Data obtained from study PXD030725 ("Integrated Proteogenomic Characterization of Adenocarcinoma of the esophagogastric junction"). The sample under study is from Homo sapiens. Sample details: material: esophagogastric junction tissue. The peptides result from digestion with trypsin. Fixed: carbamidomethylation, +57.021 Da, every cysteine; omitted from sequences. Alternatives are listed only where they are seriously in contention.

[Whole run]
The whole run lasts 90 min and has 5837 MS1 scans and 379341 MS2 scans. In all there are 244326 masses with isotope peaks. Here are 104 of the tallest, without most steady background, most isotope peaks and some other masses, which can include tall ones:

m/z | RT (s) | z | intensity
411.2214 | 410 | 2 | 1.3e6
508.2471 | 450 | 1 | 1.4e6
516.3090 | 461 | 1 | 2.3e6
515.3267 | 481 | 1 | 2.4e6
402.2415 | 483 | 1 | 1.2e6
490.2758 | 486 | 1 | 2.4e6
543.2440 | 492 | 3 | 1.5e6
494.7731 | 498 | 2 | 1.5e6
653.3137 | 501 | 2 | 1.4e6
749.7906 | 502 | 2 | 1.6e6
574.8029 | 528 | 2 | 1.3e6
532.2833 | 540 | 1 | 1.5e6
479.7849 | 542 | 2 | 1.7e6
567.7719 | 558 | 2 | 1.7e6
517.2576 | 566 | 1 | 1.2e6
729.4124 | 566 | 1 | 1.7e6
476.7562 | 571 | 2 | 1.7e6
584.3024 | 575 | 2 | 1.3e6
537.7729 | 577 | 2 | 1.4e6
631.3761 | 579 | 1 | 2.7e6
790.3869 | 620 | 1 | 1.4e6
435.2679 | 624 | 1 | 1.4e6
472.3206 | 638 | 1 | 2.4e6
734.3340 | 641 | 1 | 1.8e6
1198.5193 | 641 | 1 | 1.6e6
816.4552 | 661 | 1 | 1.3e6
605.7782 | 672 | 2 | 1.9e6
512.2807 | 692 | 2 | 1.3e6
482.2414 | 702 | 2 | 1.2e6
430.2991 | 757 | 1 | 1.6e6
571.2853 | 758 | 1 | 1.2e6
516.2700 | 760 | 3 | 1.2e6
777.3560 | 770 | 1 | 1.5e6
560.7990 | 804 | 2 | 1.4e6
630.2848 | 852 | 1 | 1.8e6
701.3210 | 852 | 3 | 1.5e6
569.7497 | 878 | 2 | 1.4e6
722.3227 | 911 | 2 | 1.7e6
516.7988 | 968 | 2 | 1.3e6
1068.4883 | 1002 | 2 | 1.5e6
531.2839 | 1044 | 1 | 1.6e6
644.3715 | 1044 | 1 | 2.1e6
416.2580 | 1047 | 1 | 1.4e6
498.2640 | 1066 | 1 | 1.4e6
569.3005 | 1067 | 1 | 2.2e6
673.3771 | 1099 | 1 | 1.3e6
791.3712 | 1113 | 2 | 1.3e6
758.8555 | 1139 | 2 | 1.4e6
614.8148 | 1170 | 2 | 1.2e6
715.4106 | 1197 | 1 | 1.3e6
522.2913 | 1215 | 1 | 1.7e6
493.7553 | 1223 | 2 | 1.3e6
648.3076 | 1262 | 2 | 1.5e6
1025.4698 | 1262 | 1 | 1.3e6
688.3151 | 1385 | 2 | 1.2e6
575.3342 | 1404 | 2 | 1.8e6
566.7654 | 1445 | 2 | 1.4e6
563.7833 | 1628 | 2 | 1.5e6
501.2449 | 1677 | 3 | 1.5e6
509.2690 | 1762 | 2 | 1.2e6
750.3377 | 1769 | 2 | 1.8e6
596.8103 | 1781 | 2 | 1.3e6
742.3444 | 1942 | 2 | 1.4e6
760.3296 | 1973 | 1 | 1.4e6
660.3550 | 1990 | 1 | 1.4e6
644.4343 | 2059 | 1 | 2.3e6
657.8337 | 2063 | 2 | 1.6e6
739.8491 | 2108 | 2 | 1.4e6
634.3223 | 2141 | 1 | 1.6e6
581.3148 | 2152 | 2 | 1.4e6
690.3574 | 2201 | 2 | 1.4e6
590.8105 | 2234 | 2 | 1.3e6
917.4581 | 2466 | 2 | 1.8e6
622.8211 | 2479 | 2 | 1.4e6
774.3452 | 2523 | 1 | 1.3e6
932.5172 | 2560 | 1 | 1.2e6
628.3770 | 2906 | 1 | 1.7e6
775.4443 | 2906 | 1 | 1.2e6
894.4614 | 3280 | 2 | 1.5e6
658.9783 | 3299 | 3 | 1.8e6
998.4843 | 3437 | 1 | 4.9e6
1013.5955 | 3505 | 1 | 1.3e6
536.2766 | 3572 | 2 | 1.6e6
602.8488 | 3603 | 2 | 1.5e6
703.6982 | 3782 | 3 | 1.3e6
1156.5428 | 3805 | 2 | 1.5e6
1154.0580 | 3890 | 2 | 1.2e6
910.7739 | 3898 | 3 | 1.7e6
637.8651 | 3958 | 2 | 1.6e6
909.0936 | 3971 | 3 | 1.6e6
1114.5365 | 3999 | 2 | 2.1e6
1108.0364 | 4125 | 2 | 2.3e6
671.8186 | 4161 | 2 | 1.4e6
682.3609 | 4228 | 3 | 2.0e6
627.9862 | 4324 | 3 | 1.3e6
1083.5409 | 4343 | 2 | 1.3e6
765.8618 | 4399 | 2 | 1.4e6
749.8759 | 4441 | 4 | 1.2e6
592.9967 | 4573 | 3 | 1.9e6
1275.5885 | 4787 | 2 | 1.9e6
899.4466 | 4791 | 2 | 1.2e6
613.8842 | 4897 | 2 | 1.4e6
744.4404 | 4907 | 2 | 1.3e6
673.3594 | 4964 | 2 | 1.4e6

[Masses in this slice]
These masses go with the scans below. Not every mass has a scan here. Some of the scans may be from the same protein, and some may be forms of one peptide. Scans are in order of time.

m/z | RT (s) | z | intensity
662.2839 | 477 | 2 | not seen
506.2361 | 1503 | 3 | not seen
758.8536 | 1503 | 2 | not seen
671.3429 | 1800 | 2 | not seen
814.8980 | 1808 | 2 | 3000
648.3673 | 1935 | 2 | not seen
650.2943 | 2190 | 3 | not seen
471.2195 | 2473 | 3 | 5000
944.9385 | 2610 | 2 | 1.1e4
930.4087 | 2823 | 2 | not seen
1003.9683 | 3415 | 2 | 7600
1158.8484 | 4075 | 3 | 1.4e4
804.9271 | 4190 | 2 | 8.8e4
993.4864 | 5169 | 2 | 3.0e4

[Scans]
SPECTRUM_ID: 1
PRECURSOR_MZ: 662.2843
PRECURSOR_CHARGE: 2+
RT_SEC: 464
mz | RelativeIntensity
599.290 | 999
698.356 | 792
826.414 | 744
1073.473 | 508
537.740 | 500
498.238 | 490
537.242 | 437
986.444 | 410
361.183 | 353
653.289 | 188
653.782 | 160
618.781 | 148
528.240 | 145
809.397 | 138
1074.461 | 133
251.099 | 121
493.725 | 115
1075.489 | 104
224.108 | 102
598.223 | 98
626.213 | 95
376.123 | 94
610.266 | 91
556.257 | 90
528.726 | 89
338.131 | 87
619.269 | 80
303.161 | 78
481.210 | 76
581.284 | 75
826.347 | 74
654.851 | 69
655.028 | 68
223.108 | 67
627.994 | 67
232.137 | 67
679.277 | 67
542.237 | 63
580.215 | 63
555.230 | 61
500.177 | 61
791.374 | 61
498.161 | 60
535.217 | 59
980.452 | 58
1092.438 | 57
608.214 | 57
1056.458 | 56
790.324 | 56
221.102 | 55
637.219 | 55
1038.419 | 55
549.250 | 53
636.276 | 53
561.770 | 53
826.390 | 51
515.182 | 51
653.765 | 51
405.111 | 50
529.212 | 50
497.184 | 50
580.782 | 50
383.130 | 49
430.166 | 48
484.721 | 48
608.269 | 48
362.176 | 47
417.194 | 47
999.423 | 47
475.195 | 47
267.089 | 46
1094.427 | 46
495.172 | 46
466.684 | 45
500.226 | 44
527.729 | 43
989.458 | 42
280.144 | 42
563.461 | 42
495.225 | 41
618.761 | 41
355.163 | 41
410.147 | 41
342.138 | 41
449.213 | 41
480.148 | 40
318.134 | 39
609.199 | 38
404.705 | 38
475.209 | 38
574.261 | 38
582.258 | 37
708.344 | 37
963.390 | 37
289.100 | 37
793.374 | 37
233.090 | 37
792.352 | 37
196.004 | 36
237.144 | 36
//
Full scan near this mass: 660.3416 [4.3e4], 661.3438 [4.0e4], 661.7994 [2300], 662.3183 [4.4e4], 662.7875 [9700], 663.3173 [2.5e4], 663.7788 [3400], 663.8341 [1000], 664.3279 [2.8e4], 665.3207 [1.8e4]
Call: SYSFVNSFCGR [55%]; or SSYFVNSFCGR [10%]
These differ by one swap of neighbours.
Peak annotations (best match):
* 232.137 = y2 +GR
* 986.444 = y8
* 493.725 = y8 2+
* 1073.473 = y9 +S
* 537.242 = y9 2+
* 251.099 = b2 +SY
* 338.131 = b3 +S
* 1092.438 = b9
* 484.721 = y8-H2O 2+
* 1056.458 = y9-NH3
* 528.240 = y9-H2O 2+
* 528.726 = y9-NH3 2+
* 610.266 = y10-NH3 2+
* 233.090 = b2-H2O
* 223.108 = a2
* 653.289 = parent-H2O 2+
* 653.782 = parent-NH3 2+
* 361.183 = int(FVN)
* 537.740 = y9 2+ M+1

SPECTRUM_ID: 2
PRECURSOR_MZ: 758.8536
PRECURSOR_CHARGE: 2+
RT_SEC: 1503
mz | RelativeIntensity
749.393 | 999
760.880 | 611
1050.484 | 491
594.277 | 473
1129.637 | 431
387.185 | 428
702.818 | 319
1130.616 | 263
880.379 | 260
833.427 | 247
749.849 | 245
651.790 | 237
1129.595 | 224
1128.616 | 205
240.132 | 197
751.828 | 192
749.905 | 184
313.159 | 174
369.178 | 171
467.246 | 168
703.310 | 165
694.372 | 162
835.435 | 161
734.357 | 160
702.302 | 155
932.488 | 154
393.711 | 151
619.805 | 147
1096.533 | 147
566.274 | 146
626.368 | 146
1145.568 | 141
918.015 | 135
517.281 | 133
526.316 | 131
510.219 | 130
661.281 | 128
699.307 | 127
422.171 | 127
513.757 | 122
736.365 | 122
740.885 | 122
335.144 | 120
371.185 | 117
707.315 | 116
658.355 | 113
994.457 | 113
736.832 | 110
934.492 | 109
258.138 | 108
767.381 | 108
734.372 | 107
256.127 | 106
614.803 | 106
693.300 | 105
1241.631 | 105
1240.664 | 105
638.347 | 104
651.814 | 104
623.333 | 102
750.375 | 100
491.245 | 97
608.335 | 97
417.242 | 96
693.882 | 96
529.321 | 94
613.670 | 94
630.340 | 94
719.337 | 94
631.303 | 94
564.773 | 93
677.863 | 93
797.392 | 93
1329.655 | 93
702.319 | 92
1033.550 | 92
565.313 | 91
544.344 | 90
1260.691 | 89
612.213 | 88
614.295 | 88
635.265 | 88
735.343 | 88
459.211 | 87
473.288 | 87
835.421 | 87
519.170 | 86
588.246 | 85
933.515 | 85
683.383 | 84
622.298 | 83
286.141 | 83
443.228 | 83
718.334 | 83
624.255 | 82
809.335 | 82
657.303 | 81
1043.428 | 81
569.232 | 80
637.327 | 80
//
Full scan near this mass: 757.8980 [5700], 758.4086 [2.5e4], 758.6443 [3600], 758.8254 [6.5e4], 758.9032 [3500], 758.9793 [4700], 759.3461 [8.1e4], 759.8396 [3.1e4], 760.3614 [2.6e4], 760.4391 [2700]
Call: LTDHGLEEISSCR [90%]
Peak annotations:
* 335.144 = y2 +CR
* 622.298 = y5 +ISS
* 880.379 = y7 +EE
* 1050.484 = y9 +GL
* 594.277 = y10 2+ +H
* 651.790 = y11 2+ +D
* 702.319 = y12 2+ +T
* 637.327 = b6
* 693.300 = y12-H2O 2+
* 749.849 = parent-H2O 2+
Likely co-fragmented peptide: EKEPVVVETVEEK (2+, m/z 757.90): b3 387.185, y6 734.357, y7 833.427, y8 932.488, y10 1128.616

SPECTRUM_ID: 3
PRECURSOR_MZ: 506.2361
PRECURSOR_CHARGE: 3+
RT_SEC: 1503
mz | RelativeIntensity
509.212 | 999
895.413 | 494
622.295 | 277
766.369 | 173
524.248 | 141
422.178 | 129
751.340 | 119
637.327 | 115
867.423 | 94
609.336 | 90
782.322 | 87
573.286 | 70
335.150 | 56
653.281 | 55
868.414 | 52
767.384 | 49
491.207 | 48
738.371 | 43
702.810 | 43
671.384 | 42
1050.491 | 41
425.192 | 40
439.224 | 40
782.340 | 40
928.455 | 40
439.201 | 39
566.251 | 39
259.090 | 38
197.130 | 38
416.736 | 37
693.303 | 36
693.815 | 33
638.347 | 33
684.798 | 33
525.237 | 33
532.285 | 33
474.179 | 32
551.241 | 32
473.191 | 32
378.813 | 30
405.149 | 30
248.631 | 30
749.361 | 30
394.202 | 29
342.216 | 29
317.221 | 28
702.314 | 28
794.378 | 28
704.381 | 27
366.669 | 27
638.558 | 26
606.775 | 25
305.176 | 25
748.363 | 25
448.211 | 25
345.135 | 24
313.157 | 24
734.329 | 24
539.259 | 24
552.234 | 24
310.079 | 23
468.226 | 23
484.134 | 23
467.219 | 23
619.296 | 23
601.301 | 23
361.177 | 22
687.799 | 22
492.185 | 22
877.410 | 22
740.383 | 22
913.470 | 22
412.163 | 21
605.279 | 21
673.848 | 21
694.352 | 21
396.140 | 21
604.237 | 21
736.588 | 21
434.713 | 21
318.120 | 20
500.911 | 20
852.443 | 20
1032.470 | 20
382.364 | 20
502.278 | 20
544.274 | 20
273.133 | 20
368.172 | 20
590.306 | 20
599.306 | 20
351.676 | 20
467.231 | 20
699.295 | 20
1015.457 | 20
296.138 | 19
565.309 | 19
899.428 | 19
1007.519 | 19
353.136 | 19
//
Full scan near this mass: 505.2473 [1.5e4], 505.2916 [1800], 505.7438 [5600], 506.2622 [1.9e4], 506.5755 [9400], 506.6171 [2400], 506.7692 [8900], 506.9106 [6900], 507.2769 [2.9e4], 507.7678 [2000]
Same neutral mass as scan 2, in a different charge state and at about the same time. The peaks in common include scan 2's b6, y2, y5, y9 and y12 2+.
Call: LTDHGLEEISSCR [99%]
Peak annotations:
* 335.150 = y2 +CR
* 422.178 = y3 +S
* 509.212 = y4 +S
* 622.295 = y5 +I
* 751.340 = y6 +E
* 1050.491 = y9 +GLE
* 702.314 = y12 2+ +TDH
* 467.231 = b4
* 524.248 = b5 +G
* 637.327 = b6 +L
* 766.369 = b7 +E
* 895.413 = b8 +E
* 448.211 = b8 2+
* 318.120 = y2-NH3
* 405.149 = y3-NH3
* 491.207 = y4-H2O
* 492.185 = y4-NH3
* 605.279 = y5-NH3
* 1032.470 = y9-H2O
* 693.303 = y12-H2O 2+
* 693.815 = y12-NH3 2+
* 197.130 = b2-H2O
* 748.363 = b7-H2O
* 877.410 = b8-H2O
* 439.201 = b8-H2O 2+
* 539.259 = b10-H2O 2+
* 609.336 = a6
* 867.423 = a8
* 259.090 = int(EE)
* 702.810 = y12 2+ M+1

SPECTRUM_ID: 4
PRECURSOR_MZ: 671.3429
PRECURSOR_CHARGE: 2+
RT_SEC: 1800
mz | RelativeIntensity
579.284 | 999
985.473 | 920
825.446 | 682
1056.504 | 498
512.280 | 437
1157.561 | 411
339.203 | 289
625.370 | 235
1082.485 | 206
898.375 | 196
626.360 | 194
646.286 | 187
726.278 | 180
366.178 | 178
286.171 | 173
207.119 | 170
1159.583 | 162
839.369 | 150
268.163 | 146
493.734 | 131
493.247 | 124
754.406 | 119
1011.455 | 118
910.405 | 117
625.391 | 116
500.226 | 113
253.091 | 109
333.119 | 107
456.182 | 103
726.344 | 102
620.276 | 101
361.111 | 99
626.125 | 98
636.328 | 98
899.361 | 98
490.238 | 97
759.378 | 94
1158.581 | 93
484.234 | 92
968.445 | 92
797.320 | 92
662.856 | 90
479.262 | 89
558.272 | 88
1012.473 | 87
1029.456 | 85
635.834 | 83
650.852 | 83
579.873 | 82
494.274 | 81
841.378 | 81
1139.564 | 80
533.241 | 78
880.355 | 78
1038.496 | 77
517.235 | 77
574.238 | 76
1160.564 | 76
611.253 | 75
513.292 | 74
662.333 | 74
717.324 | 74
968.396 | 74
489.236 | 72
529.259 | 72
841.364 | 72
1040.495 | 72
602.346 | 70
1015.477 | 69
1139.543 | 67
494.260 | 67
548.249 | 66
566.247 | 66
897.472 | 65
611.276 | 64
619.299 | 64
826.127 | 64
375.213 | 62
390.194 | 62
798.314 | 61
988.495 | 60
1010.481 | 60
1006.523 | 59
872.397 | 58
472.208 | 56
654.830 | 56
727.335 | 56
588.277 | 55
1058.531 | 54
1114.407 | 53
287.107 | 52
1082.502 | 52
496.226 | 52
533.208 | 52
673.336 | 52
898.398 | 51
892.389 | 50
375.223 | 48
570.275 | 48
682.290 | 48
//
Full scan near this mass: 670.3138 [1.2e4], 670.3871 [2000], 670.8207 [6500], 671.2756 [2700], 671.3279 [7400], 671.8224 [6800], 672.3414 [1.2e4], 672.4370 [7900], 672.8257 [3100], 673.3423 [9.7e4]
Call: AITACAELHDLK [99%]
Peak annotations:
* 375.223 = y3 +DLK
* 512.280 = y4 +H
* 625.370 = y5 +L
* 754.406 = y6 +E
* 825.446 = y7 +A
* 985.473 = y8 +C
* 493.247 = y8 2+
* 1056.504 = y9 +A
* 1157.561 = y10 +T
* 579.284 = y10 2+
* 635.834 = y11 2+ +I
* 286.171 = b3 +AIT
* 517.235 = b5 +AC
* 588.277 = b6 +A
* 717.324 = b7 +E
* 484.234 = b9 2+ +LH
* 1082.485 = b10 +D
* 494.274 = y4-H2O
* 968.445 = y8-NH3
* 1038.496 = y9-H2O
* 1139.543 = y10-H2O
* 268.163 = b3-H2O
* 339.203 = b4-H2O
* 570.275 = b6-H2O
* 662.333 = parent-H2O 2+
* 253.091 = int(HD)
* 333.119 = int(TAC)
* 366.178 = int(LHD)
* 479.262 = int(LHDL)

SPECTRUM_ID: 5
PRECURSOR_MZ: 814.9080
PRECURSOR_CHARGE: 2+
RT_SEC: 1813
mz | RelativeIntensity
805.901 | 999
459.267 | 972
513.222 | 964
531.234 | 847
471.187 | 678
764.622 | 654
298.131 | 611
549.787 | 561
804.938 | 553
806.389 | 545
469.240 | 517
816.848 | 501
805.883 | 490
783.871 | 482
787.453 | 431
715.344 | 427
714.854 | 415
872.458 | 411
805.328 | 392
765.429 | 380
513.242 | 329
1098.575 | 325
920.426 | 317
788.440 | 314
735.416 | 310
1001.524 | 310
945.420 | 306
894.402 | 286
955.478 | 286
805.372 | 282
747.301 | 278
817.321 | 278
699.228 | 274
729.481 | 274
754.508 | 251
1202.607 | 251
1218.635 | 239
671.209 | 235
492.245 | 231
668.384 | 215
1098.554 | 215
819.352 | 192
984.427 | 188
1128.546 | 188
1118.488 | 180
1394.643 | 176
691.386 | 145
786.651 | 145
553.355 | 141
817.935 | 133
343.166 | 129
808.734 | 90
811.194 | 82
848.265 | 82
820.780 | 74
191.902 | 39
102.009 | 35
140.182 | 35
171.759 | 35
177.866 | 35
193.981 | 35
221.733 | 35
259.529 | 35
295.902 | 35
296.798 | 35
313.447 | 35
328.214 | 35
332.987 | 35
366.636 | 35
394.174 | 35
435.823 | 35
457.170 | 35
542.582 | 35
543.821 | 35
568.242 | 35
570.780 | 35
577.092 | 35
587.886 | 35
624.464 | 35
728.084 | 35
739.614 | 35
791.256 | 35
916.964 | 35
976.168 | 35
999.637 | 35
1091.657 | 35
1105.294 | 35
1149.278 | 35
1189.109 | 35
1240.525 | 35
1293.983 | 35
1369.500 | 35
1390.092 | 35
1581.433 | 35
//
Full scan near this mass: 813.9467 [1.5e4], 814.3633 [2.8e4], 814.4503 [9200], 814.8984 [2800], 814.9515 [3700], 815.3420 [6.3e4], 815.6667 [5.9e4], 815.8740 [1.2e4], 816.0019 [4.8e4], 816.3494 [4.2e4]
Call: LSDNTPEHYLVQGR [90%]
Peak annotations:
* 459.267 = y4
* 735.416 = y6 +YL
* 872.458 = y7 +H
* 1001.524 = y8 +E
* 1098.575 = y9 +P
* 549.787 = y9 2+
* 714.854 = y12 2+ +DNT
* 531.234 = b5
* 894.402 = b8 +PEH
* 343.166 = y3-NH3
* 513.222 = b5-H2O
* 805.901 = parent-H2O 2+
* 806.389 = parent-NH3 2+

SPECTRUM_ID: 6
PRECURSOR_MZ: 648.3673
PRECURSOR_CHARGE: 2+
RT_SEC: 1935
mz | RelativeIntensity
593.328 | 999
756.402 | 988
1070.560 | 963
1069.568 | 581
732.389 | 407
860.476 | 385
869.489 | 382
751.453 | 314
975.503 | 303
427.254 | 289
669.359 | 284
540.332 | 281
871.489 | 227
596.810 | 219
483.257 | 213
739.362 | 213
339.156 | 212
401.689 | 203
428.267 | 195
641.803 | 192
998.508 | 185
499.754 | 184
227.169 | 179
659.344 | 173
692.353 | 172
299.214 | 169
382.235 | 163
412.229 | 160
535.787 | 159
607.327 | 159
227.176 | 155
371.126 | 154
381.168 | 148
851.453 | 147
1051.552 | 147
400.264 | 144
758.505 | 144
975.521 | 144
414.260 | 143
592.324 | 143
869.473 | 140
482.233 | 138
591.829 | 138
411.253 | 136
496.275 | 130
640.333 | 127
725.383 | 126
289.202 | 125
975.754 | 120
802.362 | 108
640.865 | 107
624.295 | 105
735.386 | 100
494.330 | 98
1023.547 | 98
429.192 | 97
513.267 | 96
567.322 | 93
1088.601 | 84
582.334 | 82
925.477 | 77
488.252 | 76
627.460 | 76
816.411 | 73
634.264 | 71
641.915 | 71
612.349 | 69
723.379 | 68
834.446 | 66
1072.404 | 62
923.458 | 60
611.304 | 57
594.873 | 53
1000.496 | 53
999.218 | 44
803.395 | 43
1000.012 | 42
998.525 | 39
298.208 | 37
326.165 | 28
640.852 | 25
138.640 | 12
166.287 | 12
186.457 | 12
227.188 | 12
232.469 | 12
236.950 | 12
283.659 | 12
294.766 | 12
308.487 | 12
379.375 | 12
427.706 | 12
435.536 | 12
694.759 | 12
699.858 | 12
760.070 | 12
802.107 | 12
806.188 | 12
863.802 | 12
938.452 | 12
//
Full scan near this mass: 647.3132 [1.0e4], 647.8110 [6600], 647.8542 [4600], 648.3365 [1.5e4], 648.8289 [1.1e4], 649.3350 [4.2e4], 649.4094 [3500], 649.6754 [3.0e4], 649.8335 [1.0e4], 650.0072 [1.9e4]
Call: LLAEISSVAHQK [99%]
Peak annotations:
* 412.229 = y3 +HQK
* 582.334 = y5 +VA
* 669.359 = y6 +S
* 756.402 = y7 +S
* 869.489 = y8 +I
* 998.525 = y9 +E
* 1069.568 = y10 +A
* 591.829 = y11 2+ +L
* 227.176 = b2 +LL
* 298.208 = b3 +A
* 427.254 = b4 +E
* 540.332 = b5 +I
* 739.362 = y7-NH3
* 1051.552 = y10-H2O

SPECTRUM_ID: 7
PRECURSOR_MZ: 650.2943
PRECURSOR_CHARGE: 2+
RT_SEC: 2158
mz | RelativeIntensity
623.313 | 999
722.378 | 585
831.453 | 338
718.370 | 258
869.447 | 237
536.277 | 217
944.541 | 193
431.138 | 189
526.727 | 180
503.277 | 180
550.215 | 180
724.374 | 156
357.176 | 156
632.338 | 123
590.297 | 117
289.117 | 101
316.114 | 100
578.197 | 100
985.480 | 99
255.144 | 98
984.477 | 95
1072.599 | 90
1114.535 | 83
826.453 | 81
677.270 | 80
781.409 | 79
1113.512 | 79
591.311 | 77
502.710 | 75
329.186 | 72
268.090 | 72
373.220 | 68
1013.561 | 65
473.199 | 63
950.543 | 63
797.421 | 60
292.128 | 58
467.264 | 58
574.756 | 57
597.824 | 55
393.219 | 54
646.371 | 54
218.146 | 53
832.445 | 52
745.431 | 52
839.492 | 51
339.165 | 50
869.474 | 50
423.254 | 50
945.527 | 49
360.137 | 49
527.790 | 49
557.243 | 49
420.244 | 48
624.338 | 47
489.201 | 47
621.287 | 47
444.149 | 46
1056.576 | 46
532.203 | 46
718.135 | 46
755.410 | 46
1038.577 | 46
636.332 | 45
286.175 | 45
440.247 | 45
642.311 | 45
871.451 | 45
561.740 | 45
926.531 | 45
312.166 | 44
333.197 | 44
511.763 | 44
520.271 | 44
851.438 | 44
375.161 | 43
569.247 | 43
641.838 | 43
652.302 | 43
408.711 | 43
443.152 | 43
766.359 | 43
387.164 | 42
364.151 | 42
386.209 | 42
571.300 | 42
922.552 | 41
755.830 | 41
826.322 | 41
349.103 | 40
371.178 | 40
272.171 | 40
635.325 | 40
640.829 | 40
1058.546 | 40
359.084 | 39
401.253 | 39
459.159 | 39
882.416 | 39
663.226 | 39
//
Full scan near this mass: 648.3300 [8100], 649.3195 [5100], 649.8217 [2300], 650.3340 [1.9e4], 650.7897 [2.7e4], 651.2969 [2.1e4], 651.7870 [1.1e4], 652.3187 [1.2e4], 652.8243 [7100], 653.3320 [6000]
Call: ADEDFVSYTPR [99%]
Peak annotations:
* 272.171 = y2 +PR
* 373.220 = y3 +T
* 536.277 = y4 +Y
* 623.313 = y5 +S
* 312.166 = y5 2+
* 722.378 = y6 +V
* 869.447 = y7 +F
* 984.477 = y8 +D
* 1113.512 = y9 +E
* 316.114 = b3 +ADE
* 431.138 = b4 +D
* 677.270 = b6 +FV
* 255.144 = y2-NH3
* 851.438 = y7-H2O
* 985.480 = y8 M+1

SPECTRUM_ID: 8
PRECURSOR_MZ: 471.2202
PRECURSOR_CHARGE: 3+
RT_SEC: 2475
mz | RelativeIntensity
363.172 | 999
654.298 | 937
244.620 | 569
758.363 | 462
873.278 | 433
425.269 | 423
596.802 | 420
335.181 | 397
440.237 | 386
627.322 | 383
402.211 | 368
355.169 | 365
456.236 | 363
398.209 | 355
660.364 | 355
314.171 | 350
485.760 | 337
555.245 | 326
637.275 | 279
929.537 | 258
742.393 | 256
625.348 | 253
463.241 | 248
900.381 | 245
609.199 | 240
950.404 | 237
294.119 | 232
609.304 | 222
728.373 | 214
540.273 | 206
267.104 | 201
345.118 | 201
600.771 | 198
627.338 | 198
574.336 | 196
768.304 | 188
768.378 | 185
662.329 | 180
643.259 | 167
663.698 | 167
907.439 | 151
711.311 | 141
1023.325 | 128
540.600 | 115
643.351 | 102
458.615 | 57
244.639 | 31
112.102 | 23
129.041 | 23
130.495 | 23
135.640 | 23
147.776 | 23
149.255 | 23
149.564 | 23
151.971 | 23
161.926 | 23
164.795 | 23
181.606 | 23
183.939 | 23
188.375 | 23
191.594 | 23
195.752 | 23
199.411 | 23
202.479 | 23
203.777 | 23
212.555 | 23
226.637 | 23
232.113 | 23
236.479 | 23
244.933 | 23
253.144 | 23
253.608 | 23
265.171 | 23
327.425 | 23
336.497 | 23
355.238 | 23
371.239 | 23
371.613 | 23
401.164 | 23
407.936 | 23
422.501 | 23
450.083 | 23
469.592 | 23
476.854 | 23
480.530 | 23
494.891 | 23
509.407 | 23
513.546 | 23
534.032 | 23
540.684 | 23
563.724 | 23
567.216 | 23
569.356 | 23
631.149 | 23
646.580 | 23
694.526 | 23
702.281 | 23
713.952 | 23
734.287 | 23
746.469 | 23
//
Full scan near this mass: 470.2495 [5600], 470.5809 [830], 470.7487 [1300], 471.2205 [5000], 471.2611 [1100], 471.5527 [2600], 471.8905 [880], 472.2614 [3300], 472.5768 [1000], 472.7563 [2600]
Call: no confident match

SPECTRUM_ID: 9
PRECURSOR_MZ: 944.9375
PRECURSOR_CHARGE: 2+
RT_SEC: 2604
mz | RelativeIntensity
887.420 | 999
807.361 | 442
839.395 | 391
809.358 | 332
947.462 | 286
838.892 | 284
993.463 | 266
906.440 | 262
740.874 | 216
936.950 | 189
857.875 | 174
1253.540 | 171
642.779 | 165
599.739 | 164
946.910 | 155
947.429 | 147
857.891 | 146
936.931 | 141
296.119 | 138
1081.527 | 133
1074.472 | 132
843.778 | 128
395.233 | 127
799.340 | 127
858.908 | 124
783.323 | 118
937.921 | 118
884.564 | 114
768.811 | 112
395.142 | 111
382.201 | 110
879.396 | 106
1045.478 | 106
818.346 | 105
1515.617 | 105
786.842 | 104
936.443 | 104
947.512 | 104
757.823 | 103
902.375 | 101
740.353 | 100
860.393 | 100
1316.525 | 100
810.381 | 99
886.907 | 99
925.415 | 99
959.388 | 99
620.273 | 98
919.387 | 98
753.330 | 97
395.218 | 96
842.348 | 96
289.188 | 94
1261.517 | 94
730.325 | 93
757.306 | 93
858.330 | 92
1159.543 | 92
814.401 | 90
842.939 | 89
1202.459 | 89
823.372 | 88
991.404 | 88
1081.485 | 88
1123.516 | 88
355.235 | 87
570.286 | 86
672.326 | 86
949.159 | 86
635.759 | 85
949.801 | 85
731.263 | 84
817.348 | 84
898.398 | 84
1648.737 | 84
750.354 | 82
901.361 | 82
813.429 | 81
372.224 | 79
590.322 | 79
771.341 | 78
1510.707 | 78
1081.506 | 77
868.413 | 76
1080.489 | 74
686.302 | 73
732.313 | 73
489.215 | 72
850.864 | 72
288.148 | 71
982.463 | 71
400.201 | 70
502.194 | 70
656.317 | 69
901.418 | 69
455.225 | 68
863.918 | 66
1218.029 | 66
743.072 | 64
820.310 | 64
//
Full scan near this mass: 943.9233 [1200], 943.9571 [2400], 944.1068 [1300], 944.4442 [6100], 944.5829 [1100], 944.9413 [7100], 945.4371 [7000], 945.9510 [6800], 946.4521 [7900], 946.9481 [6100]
Call: DPPLFCSCSHVTVVDR [90%]
Peak annotations:
* 1159.543 = y10
* 838.892 = y14 2+
* 887.420 = y15 2+ +P
* 570.286 = b5
* 817.348 = b7 +CS
* 857.875 = b15 2+
* 799.340 = b7-H2O
* 839.395 = y14 2+ M+1

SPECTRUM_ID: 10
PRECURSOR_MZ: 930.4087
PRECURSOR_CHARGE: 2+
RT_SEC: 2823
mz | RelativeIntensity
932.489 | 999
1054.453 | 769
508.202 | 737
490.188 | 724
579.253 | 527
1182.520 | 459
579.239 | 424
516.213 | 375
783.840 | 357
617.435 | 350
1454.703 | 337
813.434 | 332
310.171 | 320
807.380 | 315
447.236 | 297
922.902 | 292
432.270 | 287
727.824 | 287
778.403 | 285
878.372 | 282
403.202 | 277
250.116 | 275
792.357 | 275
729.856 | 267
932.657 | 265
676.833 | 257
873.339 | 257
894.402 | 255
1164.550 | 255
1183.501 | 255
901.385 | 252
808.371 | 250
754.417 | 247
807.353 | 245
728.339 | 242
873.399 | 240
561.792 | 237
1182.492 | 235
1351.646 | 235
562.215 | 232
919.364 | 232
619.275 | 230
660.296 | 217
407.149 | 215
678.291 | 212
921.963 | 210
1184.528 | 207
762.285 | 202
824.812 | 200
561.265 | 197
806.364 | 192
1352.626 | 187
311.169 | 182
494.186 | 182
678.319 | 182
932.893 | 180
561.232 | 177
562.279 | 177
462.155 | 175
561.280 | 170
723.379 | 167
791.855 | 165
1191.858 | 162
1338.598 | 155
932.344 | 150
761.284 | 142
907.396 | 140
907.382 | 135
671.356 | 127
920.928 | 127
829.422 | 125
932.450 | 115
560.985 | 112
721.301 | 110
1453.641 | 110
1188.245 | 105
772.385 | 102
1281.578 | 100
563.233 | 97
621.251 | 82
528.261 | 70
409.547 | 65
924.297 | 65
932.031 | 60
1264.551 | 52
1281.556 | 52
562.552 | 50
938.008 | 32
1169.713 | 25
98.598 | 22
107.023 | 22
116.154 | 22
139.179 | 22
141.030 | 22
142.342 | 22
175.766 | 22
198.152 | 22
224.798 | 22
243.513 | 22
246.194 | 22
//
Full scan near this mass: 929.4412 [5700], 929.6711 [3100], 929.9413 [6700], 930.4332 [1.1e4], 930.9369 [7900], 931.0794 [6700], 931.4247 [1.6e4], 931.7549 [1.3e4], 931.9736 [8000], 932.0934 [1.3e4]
Call: NYETAVQFCWNHYK [99%]
Peak annotations:
* 310.171 = y2 +YK
* 447.236 = y3 +H
* 561.280 = y4 +N
* 907.382 = y6 +CW
* 1054.453 = y7 +F
* 1182.520 = y8 +Q
* 1281.578 = y9 +V
* 1352.626 = y10 +A
* 1453.641 = y11 +T
* 791.855 = y12 2+ +E
* 873.399 = y13 2+ +Y
* 407.149 = b3 +NYE
* 508.202 = b4 +T
* 579.239 = b5 +A
* 678.319 = b6 +V
* 806.364 = b7 +Q
* 1264.551 = y9-NH3
* 490.188 = b4-H2O
* 561.232 = b5-H2O
* 562.215 = b5-NH3
* 660.296 = b6-H2O
* 1281.556 = b10-H2O
* 250.116 = a2
* 494.186 = int(FCW)
* 792.357 = y12 2+ M+1

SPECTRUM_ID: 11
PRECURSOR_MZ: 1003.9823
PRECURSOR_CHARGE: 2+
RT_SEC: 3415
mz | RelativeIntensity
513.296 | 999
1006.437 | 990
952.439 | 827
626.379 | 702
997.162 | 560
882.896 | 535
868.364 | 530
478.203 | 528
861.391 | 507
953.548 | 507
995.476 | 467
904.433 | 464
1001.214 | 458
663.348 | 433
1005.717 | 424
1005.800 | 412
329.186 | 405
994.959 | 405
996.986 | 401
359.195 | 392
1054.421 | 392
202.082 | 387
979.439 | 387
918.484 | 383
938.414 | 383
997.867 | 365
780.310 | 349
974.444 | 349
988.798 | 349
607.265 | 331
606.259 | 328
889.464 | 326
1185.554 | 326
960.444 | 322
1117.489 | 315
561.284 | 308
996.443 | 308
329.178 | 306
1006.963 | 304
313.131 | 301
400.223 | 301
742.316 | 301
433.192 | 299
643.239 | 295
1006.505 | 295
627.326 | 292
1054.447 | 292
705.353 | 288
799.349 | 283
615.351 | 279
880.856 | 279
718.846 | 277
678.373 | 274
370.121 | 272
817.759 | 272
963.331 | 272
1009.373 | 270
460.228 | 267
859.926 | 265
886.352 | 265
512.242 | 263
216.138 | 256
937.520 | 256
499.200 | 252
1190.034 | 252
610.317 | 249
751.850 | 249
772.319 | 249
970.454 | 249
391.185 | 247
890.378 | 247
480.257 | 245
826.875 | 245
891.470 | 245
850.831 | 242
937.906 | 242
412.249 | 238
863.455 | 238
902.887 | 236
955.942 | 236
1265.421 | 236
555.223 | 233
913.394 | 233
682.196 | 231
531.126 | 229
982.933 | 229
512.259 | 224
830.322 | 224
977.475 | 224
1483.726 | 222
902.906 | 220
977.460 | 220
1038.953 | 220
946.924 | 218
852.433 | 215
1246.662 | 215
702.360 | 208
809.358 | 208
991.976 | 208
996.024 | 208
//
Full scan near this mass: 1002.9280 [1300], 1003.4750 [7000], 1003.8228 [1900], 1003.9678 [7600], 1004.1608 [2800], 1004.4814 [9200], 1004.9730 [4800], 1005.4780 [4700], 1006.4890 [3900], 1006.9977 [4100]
Call: TINIALNNVGEDFQGGGCK [80%]
Peak annotations:
* 478.203 = y5
* 606.259 = y6 +Q
* 499.200 = y9 2+ +EDF
* 1054.421 = y10 +G
* 329.178 = b3 +TIN
* 513.296 = b5 +IA
* 626.379 = b6 +L
* 994.959 = parent-H2O 2+

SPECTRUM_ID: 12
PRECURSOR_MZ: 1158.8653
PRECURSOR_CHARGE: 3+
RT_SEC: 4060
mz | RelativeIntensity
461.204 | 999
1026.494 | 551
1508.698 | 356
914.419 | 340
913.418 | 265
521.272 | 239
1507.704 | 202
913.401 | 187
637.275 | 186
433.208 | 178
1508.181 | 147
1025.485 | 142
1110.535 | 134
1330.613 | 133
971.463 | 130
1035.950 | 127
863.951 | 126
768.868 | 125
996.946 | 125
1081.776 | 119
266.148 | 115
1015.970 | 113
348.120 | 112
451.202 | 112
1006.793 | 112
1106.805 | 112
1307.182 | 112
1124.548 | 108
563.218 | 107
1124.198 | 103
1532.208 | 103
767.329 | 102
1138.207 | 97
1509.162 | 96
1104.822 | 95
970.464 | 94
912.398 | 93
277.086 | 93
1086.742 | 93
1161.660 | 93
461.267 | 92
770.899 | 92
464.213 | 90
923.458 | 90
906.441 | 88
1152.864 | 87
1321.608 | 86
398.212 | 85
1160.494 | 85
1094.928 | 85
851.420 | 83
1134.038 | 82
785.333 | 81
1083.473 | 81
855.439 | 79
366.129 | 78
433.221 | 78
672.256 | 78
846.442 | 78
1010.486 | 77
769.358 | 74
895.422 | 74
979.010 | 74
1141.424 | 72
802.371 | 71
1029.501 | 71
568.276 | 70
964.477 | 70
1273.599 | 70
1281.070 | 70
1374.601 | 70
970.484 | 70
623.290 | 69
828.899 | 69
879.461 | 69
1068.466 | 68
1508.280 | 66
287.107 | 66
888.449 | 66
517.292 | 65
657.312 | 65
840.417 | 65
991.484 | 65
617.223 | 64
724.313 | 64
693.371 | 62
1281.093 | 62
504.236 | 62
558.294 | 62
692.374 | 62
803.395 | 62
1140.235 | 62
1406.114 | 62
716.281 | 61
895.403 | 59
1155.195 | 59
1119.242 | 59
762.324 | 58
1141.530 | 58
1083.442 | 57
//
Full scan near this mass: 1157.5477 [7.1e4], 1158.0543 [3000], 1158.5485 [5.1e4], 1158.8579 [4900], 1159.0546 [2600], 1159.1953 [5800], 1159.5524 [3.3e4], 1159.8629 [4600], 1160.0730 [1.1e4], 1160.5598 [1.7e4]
Call: M[Oxidation]EAIPCVVGDEEVWTSDVQYQVSPFNHGHK [60%]
Peak annotations:
* 923.458 = y8
* 657.312 = y11 2+ +YQV
* 770.899 = y13 2+ +VQ
* 1507.704 = y26 2+
* 277.086 = b2 +M[Oxidation]E
* 348.120 = b3 +A
* 461.204 = b4 +I
* 913.418 = y16-H2O 2+
* 1152.864 = parent-H2O 3+

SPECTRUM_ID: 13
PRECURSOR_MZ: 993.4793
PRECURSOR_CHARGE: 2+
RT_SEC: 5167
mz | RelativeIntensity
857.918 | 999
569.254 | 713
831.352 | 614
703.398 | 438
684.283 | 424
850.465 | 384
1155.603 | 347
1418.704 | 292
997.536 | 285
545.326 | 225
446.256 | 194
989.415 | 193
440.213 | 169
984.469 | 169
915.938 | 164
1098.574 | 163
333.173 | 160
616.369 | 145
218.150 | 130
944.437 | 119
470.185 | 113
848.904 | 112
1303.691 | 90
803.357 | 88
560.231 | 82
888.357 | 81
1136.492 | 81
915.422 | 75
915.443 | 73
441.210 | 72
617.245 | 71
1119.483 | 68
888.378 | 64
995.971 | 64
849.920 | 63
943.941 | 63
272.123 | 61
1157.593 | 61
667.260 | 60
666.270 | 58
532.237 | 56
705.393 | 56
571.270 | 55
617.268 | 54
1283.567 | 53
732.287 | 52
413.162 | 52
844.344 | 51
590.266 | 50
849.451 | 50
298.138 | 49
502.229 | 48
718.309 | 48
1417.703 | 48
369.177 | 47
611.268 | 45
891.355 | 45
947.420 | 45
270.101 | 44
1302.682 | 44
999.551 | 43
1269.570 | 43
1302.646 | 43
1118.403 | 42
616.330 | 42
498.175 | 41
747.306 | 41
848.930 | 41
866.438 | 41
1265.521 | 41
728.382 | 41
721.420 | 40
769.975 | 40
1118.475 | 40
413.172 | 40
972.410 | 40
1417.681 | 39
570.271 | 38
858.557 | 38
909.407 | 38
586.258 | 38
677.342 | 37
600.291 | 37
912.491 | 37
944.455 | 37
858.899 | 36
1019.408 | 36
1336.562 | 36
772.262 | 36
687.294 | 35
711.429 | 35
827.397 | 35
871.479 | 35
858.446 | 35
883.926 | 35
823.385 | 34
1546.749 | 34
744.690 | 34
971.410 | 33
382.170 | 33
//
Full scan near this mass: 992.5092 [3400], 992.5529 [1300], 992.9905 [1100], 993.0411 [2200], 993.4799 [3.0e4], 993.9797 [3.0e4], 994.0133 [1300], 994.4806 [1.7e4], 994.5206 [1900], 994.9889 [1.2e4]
Call: VGDPAEDFGTFFSAVIDAK [99%]
Peak annotations:
* 218.150 = y2 +AK
* 333.173 = y3 +D
* 446.256 = y4 +I
* 545.326 = y5 +V
* 616.369 = y6 +A
* 703.398 = y7 +S
* 850.465 = y8 +F
* 997.536 = y9 +F
* 1098.574 = y10 +T
* 1155.603 = y11 +G
* 1302.682 = y12 +F
* 1417.703 = y13 +D
* 1546.749 = y14 +E
* 857.918 = y16 2+ +PA
* 915.443 = y17 2+ +D
* 943.941 = y18 2+ +G
* 272.123 = b3 +VGD
* 369.177 = b4 +P
* 440.213 = b5 +A
* 569.254 = b6 +E
* 684.283 = b7 +D
* 831.352 = b8 +F
* 888.378 = b9 +G
* 989.415 = b10 +T
* 1136.492 = b11 +F
* 1283.567 = b12 +F
* 848.904 = y16-H2O 2+
* 666.270 = b7-H2O
* 971.410 = b10-H2O
* 1118.475 = b11-H2O
* 803.357 = a8
* 984.469 = parent-H2O 2+
* 298.138 = int(PAE)
* 560.231 = int(PAEDF)
* 944.437 = y18 2+ M+1
* 972.410 = b10-H2O M+1

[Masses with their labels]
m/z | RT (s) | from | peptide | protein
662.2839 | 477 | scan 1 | SYSFVNSFCGR (uncertain) | -
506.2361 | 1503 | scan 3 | LTDHGLEEISSCR | STAMBP
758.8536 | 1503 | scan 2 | LTDHGLEEISSCR | STAMBP
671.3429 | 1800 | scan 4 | AITACAELHDLK | PALD1
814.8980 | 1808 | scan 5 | LSDNTPEHYLVQGR | PALD1
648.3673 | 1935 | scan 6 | LLAEISSVAHQK | ANGEL2
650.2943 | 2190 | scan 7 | ADEDFVSYTPR | PALD1
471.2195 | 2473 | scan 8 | unassigned | -
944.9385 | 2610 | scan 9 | DPPLFCSCSHVTVVDR | STAMBP
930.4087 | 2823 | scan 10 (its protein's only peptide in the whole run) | NYETAVQFCWNHYK | RAMP2 (rests on one peptide)
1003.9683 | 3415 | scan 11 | TINIALNNVGEDFQGGGCK (uncertain) | PLOD2, if the peptide is right
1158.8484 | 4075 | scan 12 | M[Oxidation]EAIPCVVGDEEVWTSDVQYQVSPFNHGHK (uncertain) | ALDH4A1, if the peptide is right
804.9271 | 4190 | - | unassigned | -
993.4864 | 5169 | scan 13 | VGDPAEDFGTFFSAVIDAK | ALDH4A1

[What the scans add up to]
- Scans 2, 3 and 9: 2 peptides of STAM-binding protein (STAMBP, O95630). These scans cover residues 379-391 and 401-416 of its 424 residues.
- Scans 4, 5 and 7: 3 peptides of Paladin (PALD1, Q9ULE6). These scans cover residues 85-98, 173-183 and 378-389 of its 856 residues.